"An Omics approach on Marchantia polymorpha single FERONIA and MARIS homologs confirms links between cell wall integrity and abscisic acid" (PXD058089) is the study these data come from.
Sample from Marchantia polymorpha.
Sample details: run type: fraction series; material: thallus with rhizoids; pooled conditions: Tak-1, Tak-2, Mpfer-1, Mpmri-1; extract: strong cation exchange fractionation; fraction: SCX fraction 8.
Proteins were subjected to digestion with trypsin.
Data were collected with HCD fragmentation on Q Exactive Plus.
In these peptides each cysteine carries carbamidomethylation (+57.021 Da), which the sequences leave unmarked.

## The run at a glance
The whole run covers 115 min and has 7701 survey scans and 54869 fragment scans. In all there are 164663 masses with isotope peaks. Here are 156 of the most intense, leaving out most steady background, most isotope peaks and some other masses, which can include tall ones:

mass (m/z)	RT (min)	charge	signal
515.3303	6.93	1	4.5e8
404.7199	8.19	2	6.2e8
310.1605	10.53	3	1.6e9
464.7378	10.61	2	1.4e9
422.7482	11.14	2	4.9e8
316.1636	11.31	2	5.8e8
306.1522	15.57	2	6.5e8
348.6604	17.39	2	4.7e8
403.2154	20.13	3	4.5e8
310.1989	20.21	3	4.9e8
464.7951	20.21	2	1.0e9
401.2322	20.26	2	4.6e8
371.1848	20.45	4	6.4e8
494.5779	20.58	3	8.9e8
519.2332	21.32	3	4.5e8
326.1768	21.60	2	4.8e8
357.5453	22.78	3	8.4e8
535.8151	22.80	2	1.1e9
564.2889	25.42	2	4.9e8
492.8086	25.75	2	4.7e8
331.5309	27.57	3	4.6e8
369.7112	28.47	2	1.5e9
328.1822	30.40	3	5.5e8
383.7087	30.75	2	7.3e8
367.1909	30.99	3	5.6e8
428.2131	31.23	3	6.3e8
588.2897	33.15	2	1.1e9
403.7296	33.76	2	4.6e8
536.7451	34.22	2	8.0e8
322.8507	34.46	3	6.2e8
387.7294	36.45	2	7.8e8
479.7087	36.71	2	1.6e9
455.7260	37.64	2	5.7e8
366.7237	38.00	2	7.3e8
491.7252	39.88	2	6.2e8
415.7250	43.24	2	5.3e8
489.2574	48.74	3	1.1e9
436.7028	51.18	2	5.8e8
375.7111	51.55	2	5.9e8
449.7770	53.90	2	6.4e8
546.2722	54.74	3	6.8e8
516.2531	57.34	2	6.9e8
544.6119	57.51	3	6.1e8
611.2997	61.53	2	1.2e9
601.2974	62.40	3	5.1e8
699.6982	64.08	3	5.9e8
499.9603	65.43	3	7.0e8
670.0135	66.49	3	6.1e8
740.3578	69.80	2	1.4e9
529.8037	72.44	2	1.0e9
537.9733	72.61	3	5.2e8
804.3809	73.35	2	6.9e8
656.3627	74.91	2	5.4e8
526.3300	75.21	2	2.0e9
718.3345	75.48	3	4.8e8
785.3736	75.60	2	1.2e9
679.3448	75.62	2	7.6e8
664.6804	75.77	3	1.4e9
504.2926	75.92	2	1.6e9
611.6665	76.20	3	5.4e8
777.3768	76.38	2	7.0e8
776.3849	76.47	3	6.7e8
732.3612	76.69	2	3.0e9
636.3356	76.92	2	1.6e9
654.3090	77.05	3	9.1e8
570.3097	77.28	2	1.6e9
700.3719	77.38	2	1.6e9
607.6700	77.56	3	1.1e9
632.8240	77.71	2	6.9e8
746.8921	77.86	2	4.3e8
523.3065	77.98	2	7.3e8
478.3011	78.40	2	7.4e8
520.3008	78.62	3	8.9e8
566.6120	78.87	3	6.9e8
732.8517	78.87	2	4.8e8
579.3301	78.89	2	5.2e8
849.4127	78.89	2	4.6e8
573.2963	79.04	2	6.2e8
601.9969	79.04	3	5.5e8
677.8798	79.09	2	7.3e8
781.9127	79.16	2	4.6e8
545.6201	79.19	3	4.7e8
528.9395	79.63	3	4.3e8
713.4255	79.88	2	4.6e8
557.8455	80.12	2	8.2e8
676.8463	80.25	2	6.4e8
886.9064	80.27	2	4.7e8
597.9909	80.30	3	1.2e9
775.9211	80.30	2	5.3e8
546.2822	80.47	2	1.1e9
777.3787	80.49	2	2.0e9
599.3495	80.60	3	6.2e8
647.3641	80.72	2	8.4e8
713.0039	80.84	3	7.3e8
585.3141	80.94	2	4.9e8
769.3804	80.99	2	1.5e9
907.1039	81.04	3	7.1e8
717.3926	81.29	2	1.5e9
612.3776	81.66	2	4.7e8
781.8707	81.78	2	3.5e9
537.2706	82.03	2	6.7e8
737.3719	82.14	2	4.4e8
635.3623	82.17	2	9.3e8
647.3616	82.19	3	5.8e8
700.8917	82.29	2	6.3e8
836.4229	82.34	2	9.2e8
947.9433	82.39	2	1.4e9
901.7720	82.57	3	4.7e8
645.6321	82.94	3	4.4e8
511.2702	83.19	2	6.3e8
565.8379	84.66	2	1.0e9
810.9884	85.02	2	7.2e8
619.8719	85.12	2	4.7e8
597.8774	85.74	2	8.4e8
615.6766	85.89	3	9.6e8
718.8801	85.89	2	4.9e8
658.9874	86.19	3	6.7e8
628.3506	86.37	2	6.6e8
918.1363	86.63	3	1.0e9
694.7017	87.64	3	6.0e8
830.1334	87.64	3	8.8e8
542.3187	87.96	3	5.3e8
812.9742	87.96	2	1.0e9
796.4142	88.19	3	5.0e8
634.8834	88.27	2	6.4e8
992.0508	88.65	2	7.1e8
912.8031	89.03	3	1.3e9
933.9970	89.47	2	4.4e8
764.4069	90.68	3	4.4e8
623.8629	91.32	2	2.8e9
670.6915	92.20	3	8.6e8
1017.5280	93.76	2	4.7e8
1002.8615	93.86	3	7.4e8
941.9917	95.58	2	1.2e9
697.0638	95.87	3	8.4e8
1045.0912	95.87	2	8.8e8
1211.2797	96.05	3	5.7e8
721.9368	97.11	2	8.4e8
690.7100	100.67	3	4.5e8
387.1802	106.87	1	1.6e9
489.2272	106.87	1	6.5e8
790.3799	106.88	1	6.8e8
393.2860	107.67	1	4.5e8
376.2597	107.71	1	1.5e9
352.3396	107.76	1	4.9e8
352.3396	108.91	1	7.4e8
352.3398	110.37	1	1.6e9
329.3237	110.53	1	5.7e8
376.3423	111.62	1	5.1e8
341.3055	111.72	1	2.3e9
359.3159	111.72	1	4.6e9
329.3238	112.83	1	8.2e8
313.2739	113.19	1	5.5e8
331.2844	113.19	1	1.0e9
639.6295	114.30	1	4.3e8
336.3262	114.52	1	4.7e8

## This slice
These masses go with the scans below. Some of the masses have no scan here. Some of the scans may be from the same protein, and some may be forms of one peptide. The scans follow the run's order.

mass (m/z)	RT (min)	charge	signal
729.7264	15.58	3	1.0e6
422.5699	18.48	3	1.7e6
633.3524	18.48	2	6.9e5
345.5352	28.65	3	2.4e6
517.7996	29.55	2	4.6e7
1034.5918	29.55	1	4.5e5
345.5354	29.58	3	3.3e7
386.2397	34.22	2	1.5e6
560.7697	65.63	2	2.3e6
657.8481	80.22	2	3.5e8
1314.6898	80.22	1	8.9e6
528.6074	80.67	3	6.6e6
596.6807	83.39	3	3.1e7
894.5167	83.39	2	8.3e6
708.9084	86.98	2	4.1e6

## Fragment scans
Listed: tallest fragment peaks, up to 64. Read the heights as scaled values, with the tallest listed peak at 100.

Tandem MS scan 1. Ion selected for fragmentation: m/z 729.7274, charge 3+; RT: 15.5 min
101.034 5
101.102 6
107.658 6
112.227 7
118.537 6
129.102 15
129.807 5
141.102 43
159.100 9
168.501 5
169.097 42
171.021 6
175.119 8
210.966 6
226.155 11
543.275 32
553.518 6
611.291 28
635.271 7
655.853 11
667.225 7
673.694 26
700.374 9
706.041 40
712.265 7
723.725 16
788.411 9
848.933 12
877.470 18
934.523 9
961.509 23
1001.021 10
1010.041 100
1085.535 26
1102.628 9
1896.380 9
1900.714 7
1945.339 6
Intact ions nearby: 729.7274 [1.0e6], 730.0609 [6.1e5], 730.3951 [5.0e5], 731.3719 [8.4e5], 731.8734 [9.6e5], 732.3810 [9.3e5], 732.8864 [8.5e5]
Matched peaks: none
Assignment: none found

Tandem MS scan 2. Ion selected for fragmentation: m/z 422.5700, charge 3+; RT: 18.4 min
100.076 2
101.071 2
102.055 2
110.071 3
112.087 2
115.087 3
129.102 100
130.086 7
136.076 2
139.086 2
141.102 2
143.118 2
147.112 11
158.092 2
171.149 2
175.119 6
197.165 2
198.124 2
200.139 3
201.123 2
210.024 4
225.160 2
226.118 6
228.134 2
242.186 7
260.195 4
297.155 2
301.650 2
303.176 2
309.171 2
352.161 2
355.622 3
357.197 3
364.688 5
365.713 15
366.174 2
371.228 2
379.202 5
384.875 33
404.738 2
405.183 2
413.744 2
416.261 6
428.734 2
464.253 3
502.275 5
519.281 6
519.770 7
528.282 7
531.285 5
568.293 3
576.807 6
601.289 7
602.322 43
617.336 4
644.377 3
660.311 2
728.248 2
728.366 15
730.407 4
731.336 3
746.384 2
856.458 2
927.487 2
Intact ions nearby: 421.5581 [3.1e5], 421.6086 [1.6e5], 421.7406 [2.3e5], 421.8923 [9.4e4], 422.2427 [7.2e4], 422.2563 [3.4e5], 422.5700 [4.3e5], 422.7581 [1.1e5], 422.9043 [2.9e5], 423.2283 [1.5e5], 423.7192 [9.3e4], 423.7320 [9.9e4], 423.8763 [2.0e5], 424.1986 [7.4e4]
Matched peaks:
175.119  y(1)
502.275  y(5)
728.366  y(7)
364.688  y(7)++
856.458  y(8)
428.734  y(8)++
927.487  y(9)
464.253  y(9)++
528.282  y(10)++
576.807  y(11)++
384.875  y(11)+++
158.092  y(1)-NH3
519.281  y(10)-H2O++
519.770  y(10)-NH3++
568.293  y(11)-NH3++
101.071  Q immonium
102.055  E immonium
112.087  R-NH3 immonium
Assignment: IPQAKPEGAQAR
Confidence: confident
Source protein: Rieske domain-containing protein (AXG93_3658s1160, A0A176VKD8)

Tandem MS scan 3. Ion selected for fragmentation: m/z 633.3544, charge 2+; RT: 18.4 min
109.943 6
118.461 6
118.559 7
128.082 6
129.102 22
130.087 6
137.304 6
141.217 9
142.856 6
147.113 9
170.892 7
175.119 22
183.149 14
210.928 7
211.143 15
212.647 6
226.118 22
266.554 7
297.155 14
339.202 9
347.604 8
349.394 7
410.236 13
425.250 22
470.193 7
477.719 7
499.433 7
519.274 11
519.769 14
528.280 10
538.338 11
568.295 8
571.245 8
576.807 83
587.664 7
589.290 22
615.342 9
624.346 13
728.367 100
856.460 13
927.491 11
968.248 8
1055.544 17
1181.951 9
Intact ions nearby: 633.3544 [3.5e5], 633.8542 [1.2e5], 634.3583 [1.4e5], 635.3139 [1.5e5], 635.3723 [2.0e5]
Same neutral mass as scan 2, in a different charge state and at about the same time. Shared peaks include scan 2's y(1), y(7), y(8), y(9), y(10)++ and y(11)++.
Matched peaks:
175.119  y(1)
728.367  y(7)
856.460  y(8)
927.491  y(9)
1055.544  y(10)
528.280  y(10)++
576.807  y(11)++
211.143  b(2)
339.202  b(3)
410.236  b(4)
538.338  b(5)
519.274  y(10)-H2O++
519.769  y(10)-NH3++
568.295  y(11)-NH3++
183.149  a(2)
624.346  precursor-H2O++
226.118  internal PQ
297.155  internal PQA
425.250  internal PQAK
Assignment: IPQAKPEGAQAR
Confidence: confident
Source protein: Rieske domain-containing protein (AXG93_3658s1160, A0A176VKD8)

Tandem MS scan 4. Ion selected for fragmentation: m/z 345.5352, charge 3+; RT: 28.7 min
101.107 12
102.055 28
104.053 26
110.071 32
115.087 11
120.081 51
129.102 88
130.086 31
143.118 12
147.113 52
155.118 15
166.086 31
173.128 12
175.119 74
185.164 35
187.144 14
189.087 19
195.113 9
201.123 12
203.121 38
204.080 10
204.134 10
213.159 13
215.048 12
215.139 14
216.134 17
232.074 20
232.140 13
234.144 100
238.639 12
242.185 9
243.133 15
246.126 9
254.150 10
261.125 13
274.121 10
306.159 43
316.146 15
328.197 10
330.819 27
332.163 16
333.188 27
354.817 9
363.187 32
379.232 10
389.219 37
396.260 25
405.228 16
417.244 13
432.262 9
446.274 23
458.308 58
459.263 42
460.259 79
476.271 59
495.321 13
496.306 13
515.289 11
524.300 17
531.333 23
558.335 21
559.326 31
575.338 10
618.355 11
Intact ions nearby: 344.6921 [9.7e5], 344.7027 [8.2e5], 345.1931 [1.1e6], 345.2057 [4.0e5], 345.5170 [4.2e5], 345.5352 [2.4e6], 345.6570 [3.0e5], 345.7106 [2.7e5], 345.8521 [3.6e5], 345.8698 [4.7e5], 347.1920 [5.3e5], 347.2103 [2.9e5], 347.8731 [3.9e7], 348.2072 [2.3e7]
Matched peaks:
147.113  y(1)
234.144  y(2)
363.187  y(3)
476.271  y(4)
238.639  y(4)++
575.338  y(5)
389.219  b(3)
195.113  b(3)++
460.259  b(4)
559.326  b(5)
129.102  y(1)-H2O
130.086  y(1)-NH3
216.134  y(2)-H2O
396.260  b(4)-CH4SO
328.197  b(6)-NH3++
101.107  a(1)
432.262  a(4)
531.333  a(5)
332.163  internal M[Oxidation]LA
102.055  E immonium
104.053  M immonium
Assignment: KM[Oxidation]LAVLESK
Confidence: confident
Source protein: 5-methyltetrahydropteroyltriglutamate--homocysteine S-methyltransferase (Mp_1g04570, A0AAF6ALH6)

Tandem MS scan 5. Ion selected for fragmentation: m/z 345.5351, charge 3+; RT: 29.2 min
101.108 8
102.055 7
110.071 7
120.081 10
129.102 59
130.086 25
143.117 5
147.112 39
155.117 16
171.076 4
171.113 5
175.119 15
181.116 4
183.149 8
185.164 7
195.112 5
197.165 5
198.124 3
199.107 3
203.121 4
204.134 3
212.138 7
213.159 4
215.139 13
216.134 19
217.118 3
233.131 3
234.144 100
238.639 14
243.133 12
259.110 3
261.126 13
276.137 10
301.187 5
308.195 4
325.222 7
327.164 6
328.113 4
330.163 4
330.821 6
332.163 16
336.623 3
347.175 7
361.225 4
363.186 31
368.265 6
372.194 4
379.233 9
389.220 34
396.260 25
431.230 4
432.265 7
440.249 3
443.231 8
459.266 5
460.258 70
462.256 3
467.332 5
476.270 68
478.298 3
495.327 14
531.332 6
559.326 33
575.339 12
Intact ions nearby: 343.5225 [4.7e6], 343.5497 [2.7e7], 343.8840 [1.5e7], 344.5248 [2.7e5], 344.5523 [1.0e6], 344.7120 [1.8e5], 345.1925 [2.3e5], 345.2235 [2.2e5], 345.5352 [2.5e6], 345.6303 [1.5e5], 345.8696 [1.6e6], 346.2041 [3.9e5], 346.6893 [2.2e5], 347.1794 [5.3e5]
Same precursor as scan 4. Shared peaks include scan 4's b(4), b(5), y(1), y(2), y(3), y(4), y(4)++ and y(5).
Matched peaks:
147.112  y(1)
234.144  y(2)
363.186  y(3)
476.270  y(4)
238.639  y(4)++
575.339  y(5)
276.137  b(2)
389.220  b(3)
195.112  b(3)++
460.258  b(4)
559.326  b(5)
129.102  y(1)-H2O
130.086  y(1)-NH3
216.134  y(2)-H2O
217.118  y(2)-NH3
212.138  b(2)-CH4SO
259.110  b(2)-NH3
325.222  b(3)-CH4SO
372.194  b(3)-NH3
396.260  b(4)-CH4SO
443.231  b(4)-NH3
495.327  b(5)-CH4SO
101.108  a(1)
361.225  a(3)
432.265  a(4)
531.332  a(5)
143.117  internal AV-CO
171.113  internal AV
185.164  internal VL-CO
213.159  internal VL
215.139  internal LE-CO
233.131  internal M[Oxidation]L-CO
243.133  internal LE
261.126  internal M[Oxidation]L
330.163  internal LES
332.163  internal M[Oxidation]LA
431.230  internal M[Oxidation]LAV
102.055  E immonium
Assignment: KM[Oxidation]LAVLESK
Confidence: confident
Source protein: 5-methyltetrahydropteroyltriglutamate--homocysteine S-methyltransferase (Mp_1g04570, A0AAF6ALH6)

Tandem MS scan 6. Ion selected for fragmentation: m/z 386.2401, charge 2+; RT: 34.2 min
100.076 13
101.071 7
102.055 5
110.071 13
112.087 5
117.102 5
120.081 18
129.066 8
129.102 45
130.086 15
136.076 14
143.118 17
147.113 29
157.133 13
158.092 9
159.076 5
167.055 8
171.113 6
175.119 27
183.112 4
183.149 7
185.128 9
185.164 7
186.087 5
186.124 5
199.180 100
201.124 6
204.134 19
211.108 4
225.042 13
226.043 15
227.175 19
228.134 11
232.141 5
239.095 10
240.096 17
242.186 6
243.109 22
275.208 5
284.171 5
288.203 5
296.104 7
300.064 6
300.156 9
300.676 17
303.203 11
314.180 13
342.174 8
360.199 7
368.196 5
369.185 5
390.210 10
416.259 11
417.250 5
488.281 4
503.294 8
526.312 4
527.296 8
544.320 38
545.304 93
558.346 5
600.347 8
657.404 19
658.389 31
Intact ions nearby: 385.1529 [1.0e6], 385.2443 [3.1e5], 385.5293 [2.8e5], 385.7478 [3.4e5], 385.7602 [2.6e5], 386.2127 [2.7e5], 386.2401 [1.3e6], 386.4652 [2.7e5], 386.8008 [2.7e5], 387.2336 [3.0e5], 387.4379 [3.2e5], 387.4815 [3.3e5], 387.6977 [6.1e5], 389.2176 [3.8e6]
Matched peaks:
147.113  y(1)
204.134  y(2)
303.203  y(3)
417.250  y(4)
488.281  y(5)
545.304  y(6)
658.389  y(7)
227.175  b(2)
129.102  y(1)-H2O
130.086  y(1)-NH3
186.124  y(2)-H2O
199.180  a(2)
243.109  internal GAN
Assignment: LLGANVGK
Confidence: confident
Source protein: SM/Sec1-family protein (Mp_6g07760, A0AAF6BPN0)

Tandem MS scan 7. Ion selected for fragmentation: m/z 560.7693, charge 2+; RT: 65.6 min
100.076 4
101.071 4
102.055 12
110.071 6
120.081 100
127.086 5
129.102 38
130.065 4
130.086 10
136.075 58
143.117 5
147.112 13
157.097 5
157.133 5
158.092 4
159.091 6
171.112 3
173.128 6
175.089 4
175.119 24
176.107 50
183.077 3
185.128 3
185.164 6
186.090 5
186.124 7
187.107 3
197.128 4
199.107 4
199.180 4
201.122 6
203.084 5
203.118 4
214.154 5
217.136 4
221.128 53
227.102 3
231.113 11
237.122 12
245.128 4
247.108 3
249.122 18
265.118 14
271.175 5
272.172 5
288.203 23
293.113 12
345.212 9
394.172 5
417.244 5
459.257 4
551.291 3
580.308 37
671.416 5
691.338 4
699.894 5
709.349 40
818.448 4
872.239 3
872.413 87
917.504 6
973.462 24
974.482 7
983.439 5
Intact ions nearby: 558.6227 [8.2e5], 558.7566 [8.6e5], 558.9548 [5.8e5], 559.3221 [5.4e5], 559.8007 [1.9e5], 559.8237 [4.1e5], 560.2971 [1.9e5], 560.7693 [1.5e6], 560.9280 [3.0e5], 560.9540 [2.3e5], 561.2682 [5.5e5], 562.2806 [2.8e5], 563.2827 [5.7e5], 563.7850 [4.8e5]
Matched peaks:
175.119  y(1)
288.203  y(2)
417.244  y(3)
580.308  y(4)
709.349  y(5)
872.413  y(6)
973.462  y(7)
249.122  b(2)
158.092  y(1)-NH3
271.175  y(2)-NH3
691.338  y(5)-H2O
231.113  b(2)-H2O
394.172  b(3)-H2O
221.128  a(2)
237.122  internal TY-CO
247.108  internal TY-H2O
265.118  internal TY
293.113  internal YE
102.055  E immonium
120.081  F immonium
136.075  Y immonium
Assignment: FTYEYELR
Confidence: confident
Source protein: Rieske domain-containing protein (AXG93_3658s1160, A0A176VKD8)

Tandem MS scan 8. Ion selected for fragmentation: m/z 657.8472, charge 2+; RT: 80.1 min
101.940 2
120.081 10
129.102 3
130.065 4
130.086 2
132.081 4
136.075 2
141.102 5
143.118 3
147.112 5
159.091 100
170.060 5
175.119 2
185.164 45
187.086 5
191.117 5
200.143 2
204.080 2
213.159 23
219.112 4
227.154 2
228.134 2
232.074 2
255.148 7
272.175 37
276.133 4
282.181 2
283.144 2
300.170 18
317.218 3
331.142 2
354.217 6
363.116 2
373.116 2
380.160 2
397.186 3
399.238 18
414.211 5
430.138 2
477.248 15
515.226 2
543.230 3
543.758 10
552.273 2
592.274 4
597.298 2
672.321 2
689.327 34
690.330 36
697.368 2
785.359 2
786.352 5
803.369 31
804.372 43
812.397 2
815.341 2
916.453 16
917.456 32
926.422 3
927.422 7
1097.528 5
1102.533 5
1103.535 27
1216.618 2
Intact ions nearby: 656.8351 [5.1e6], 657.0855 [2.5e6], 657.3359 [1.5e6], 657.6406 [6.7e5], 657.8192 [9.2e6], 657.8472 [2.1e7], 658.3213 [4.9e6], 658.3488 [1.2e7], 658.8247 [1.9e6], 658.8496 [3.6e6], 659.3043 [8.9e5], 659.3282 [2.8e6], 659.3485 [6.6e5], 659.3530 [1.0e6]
Matched peaks:
147.112  y(1)
317.218  y(3)
477.248  y(4)
592.274  y(5)
689.327  y(6)
803.369  y(7)
916.453  y(8)
1102.533  y(9)
213.159  b(2)
399.238  b(3)
129.102  y(1)-H2O
130.086  y(1)-NH3
785.359  y(7)-H2O
185.164  a(2)
228.134  internal IN
272.175  internal LW-CO
300.170  internal LW
331.142  internal CGL
373.116  internal PDC
414.211  internal WIN
430.138  internal PDCG
159.091  W immonium
Assignment: VLWINPDCGLK
Confidence: confident
Source protein: 5-methyltetrahydropteroyltriglutamate--homocysteine S-methyltransferase (Mp_1g04570, A0AAF6ALH6)

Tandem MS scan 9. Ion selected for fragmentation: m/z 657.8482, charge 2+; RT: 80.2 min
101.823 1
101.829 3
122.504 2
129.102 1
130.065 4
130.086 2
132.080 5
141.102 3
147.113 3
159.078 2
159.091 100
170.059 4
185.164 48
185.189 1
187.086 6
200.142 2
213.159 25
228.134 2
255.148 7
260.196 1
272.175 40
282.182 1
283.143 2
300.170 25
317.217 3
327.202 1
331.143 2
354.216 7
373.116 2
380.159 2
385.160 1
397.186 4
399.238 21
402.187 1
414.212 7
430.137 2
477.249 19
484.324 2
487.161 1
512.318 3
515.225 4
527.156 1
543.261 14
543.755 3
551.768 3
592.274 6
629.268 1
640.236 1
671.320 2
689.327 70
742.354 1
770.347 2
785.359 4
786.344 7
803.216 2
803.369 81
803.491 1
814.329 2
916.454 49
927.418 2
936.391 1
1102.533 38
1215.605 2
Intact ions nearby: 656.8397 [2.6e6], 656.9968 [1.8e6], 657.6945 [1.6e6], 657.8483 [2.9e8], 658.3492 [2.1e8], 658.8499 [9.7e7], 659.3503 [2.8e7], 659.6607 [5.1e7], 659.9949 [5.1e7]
Same precursor as scan 8 and at about the same time. Recurring here: scan 8's y(1), y(3), y(4), y(5), y(6), y(7), y(8) and y(9).
Matched peaks:
147.113  y(1)
260.196  y(2)
317.217  y(3)
477.249  y(4)
592.274  y(5)
689.327  y(6)
803.369  y(7)
402.187  y(7)++
916.454  y(8)
1102.533  y(9)
551.768  y(9)++
1215.605  y(10)
213.159  b(2)
399.238  b(3)
512.318  b(4)
129.102  y(1)-H2O
130.086  y(1)-NH3
671.320  y(6)-H2O
785.359  y(7)-H2O
786.344  y(7)-NH3
543.261  y(9)-NH3++
185.164  a(2)
484.324  a(4)
228.134  internal IN
272.175  internal LW-CO
300.170  internal LW
331.143  internal CGL
373.116  internal PDC
414.212  internal WIN
430.137  internal PDCG
487.161  internal NPDC
159.091  W immonium
Assignment: VLWINPDCGLK
Confidence: confident
Source protein: 5-methyltetrahydropteroyltriglutamate--homocysteine S-methyltransferase (Mp_1g04570, A0AAF6ALH6)

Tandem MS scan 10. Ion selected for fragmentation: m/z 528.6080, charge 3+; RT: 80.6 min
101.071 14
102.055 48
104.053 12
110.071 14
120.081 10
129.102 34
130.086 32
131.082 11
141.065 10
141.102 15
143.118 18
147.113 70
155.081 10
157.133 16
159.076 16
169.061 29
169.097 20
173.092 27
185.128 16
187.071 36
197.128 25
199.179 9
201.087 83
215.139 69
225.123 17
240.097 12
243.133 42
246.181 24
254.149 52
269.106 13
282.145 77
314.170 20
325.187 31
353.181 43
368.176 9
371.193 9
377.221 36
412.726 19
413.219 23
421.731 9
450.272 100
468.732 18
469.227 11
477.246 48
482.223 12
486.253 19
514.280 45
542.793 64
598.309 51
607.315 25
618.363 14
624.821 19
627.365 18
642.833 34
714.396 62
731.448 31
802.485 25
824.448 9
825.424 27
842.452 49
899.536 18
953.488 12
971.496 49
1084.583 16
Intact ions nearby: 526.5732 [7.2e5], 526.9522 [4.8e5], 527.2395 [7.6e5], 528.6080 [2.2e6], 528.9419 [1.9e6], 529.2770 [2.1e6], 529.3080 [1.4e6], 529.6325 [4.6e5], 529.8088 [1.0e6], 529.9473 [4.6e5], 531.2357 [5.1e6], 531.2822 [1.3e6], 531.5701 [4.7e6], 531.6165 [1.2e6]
Matched peaks:
147.113  y(1)
246.181  y(2)
377.221  y(3)
514.280  y(4)
627.365  y(5)
714.396  y(6)
842.452  y(7)
421.731  y(7)++
971.496  y(8)
486.253  y(8)++
1084.583  y(9)
542.793  y(9)++
607.315  y(10)++
642.833  y(11)++
187.071  b(2)
371.193  b(4)
129.102  y(1)-H2O
130.086  y(1)-NH3
824.448  y(7)-H2O
825.424  y(7)-NH3
412.726  y(7)-H2O++
413.219  y(7)-NH3++
953.488  y(8)-H2O
477.246  y(8)-H2O++
598.309  y(10)-H2O++
169.061  b(2)-H2O
282.145  b(3)-H2O
353.181  b(4)-H2O
482.223  b(5)-H2O
102.055  a(1)
159.076  a(2)
157.133  internal LA-CO
173.092  internal AE-CO
185.128  internal LA
201.087  internal AE
215.139  internal EL-CO
225.123  internal EL-H2O
243.133  internal EL
269.106  internal HM
314.170  internal LAE
368.176  internal HMV
101.071  Q immonium
104.053  M immonium
110.071  H immonium
Assignment: EGLAELEQSIHMVK
Confidence: confident
Source protein: TRASH domain-containing protein (AXG93_1200s1440, A0A176WLU8)
Probable second peptide in the scan: GTPALLNMIK [z=2] - y(5) 618.363, y(6) 731.448, y(7) 802.485, y(8) 899.536

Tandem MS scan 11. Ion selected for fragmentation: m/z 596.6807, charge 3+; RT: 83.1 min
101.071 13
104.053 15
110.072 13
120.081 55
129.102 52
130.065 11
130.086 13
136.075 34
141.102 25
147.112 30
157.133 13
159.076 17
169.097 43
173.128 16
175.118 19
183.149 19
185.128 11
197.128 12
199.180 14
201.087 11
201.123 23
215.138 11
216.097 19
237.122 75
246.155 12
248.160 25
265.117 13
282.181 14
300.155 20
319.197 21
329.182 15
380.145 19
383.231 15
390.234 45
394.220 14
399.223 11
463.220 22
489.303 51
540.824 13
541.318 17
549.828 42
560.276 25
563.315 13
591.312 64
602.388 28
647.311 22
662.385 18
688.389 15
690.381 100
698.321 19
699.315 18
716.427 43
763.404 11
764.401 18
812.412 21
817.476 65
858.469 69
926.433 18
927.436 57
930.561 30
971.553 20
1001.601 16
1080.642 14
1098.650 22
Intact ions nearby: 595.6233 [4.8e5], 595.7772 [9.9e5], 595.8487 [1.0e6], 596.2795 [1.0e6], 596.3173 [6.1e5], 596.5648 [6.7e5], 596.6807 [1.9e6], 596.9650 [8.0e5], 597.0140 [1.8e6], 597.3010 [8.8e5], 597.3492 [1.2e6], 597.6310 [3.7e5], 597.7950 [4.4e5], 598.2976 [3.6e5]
Matched peaks:
147.112  y(1)
248.160  y(2)
319.197  y(3)
390.234  y(4)
489.303  y(5)
602.388  y(6)
716.427  y(7)
817.476  y(8)
930.561  y(9)
1001.601  y(10)
1098.650  y(11)
549.828  y(11)++
591.312  b(5)
690.381  b(6)
394.220  b(7)++
858.469  b(8)
971.553  b(9)
129.102  y(1)-H2O
130.086  y(1)-NH3
1080.642  y(11)-H2O
540.824  y(11)-H2O++
541.318  y(11)-NH3++
563.315  a(5)
662.385  a(6)
141.102  internal PA-CO
157.133  internal AL-CO
169.097  internal PA
185.128  internal AL
197.128  internal VP
201.087  internal AE
215.138  internal LT
216.097  internal TN
282.181  internal PAL
300.155  internal AEV
329.182  internal LTN
383.231  internal PALT
399.223  internal AEVV
463.220  internal YAEV
136.075  Y immonium
Assignment: KYAEVVPALTNLVAATK
Confidence: confident
Source protein: 5-methyltetrahydropteroyltriglutamate--homocysteine S-methyltransferase (Mp_1g04570, A0AAF6ALH6)

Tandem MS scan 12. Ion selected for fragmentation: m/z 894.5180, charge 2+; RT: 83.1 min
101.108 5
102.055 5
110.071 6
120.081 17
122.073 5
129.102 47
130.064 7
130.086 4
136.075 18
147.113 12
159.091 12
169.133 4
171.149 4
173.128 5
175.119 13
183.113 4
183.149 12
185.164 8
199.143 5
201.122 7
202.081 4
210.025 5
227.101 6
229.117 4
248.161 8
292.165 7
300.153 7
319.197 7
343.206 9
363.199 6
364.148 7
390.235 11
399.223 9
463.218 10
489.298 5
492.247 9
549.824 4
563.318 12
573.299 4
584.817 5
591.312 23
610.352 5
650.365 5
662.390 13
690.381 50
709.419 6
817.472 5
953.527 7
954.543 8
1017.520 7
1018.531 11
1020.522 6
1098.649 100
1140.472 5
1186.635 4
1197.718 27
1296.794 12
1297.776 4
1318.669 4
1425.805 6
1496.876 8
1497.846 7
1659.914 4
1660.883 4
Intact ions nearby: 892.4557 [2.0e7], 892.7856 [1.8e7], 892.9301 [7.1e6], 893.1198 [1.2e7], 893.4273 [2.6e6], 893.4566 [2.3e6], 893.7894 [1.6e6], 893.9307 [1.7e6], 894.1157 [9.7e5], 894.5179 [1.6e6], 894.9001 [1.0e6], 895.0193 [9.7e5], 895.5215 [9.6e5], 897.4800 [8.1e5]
Same neutral mass as scan 11, in a different charge state and at about the same time. The peaks in common include scan 11's y(1), y(2), y(3), y(4), y(5), y(8), y(11) and y(11)++.
Matched peaks:
147.113  y(1)
248.161  y(2)
319.197  y(3)
390.235  y(4)
489.298  y(5)
817.472  y(8)
1098.649  y(11)
549.824  y(11)++
1197.718  y(12)
1296.794  y(13)
1425.805  y(14)
1496.876  y(15)
1659.914  y(16)
292.165  b(2)
363.199  b(3)
492.247  b(4)
591.312  b(5)
690.381  b(6)
1186.635  b(11)
650.365  b(12)++
129.102  y(1)-H2O
130.086  y(1)-NH3
573.299  b(5)-H2O
953.527  b(9)-H2O
954.543  b(9)-NH3
584.817  b(11)-H2O++
101.108  a(1)
563.318  a(5)
662.390  a(6)
171.149  internal VV-CO
199.143  internal VV
201.122  internal EV-CO
229.117  internal EV
300.153  internal AEV
364.148  internal YAE
399.223  internal AEVV
463.218  internal YAEV
610.352  internal PALTNL
102.055  E immonium
136.075  Y immonium
Assignment: KYAEVVPALTNLVAATK
Confidence: confident
Source protein: 5-methyltetrahydropteroyltriglutamate--homocysteine S-methyltransferase (Mp_1g04570, A0AAF6ALH6)

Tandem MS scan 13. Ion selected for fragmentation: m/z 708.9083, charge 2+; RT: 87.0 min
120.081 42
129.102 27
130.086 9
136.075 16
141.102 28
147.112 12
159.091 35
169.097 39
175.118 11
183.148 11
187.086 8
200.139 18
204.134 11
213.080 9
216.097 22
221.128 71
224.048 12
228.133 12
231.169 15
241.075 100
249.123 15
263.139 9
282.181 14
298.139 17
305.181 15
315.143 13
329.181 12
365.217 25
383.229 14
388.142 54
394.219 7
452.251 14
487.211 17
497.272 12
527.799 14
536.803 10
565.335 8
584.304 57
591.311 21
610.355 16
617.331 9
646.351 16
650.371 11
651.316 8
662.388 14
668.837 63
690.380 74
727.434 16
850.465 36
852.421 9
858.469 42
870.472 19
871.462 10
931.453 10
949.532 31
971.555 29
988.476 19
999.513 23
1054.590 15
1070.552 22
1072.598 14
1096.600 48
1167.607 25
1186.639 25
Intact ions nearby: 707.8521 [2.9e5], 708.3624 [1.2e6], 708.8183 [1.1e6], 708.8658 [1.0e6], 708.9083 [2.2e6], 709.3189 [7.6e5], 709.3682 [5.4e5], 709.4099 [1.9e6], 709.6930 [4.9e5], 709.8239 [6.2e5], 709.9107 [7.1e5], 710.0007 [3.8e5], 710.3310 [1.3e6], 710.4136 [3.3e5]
Against scan 11, this peptide measures about 371.22 Da lighter. Recurring here: scan 11's b(5), b(6), b(7)++, b(8) and b(9). Moved by the same mass: that scan's y(6) to 231.169 (y(2) here), y(11) to 727.434 (y(7) here).
Matched peaks:
231.169  y(2)
727.434  y(7)
591.311  b(5)
690.380  b(6)
394.219  b(7)++
858.469  b(8)
971.555  b(9)
1072.598  b(10)
536.803  b(10)++
1186.639  b(11)
650.371  b(12)++
1054.590  b(10)-H2O
527.799  b(10)-H2O++
662.388  a(6)
282.181  internal PAL
329.181  internal LTN
383.229  internal PALT
497.272  internal PALTN
610.355  internal PALTNL
136.075  Y immonium
Assignment: KYAEVVPALTNLV
Confidence: confident
Source protein: 5-methyltetrahydropteroyltriglutamate--homocysteine S-methyltransferase (Mp_1g04570, A0AAF6ALH6)

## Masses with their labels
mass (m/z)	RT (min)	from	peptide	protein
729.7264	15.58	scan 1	unassigned	-
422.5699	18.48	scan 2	IPQAKPEGAQAR	Rieske domain-containing protein (A0A176VKD8)
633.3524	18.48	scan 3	IPQAKPEGAQAR	Rieske domain-containing protein (A0A176VKD8)
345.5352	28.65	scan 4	KM[Oxidation]LAVLESK	5-methyltetrahydropteroyltriglutamate--homocysteine S-methyltransferase (A0AAF6ALH6)
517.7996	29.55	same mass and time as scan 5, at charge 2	KM[Oxidation]LAVLESK	5-methyltetrahydropteroyltriglutamate--homocysteine S-methyltransferase (A0AAF6ALH6)
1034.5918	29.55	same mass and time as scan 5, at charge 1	KM[Oxidation]LAVLESK	5-methyltetrahydropteroyltriglutamate--homocysteine S-methyltransferase (A0AAF6ALH6)
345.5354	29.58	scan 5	KM[Oxidation]LAVLESK	5-methyltetrahydropteroyltriglutamate--homocysteine S-methyltransferase (A0AAF6ALH6)
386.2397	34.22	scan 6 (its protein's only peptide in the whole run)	LLGANVGK	SM/Sec1-family protein (A0AAF6BPN0) (rests on one peptide)
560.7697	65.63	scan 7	FTYEYELR	Rieske domain-containing protein (A0A176VKD8)
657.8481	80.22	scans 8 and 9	VLWINPDCGLK	5-methyltetrahydropteroyltriglutamate--homocysteine S-methyltransferase (A0AAF6ALH6)
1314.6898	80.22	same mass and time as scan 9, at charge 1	VLWINPDCGLK	5-methyltetrahydropteroyltriglutamate--homocysteine S-methyltransferase (A0AAF6ALH6)
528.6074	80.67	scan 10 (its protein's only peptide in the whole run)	EGLAELEQSIHMVK	TRASH domain-containing protein (A0A176WLU8) (rests on one peptide)
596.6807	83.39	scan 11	KYAEVVPALTNLVAATK	5-methyltetrahydropteroyltriglutamate--homocysteine S-methyltransferase (A0AAF6ALH6)
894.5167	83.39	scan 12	KYAEVVPALTNLVAATK	5-methyltetrahydropteroyltriglutamate--homocysteine S-methyltransferase (A0AAF6ALH6)
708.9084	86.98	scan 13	KYAEVVPALTNLV	5-methyltetrahydropteroyltriglutamate--homocysteine S-methyltransferase (A0AAF6ALH6)

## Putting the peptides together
- Scans 2, 3 and 7: 2 peptides of Rieske domain-containing protein (AXG93_3658s1160, A0A176VKD8). These scans cover residues 180-191 and 321-328 of its 583 residues.
- Scans 4, 5, 8, 9, 11, 12 and 13: 4 peptides of 5-methyltetrahydropteroyltriglutamate--homocysteine S-methyltransferase (Mp_1g04570, A0AAF6ALH6). These scans cover residues 797-816 and 819-835 of its 845 residues.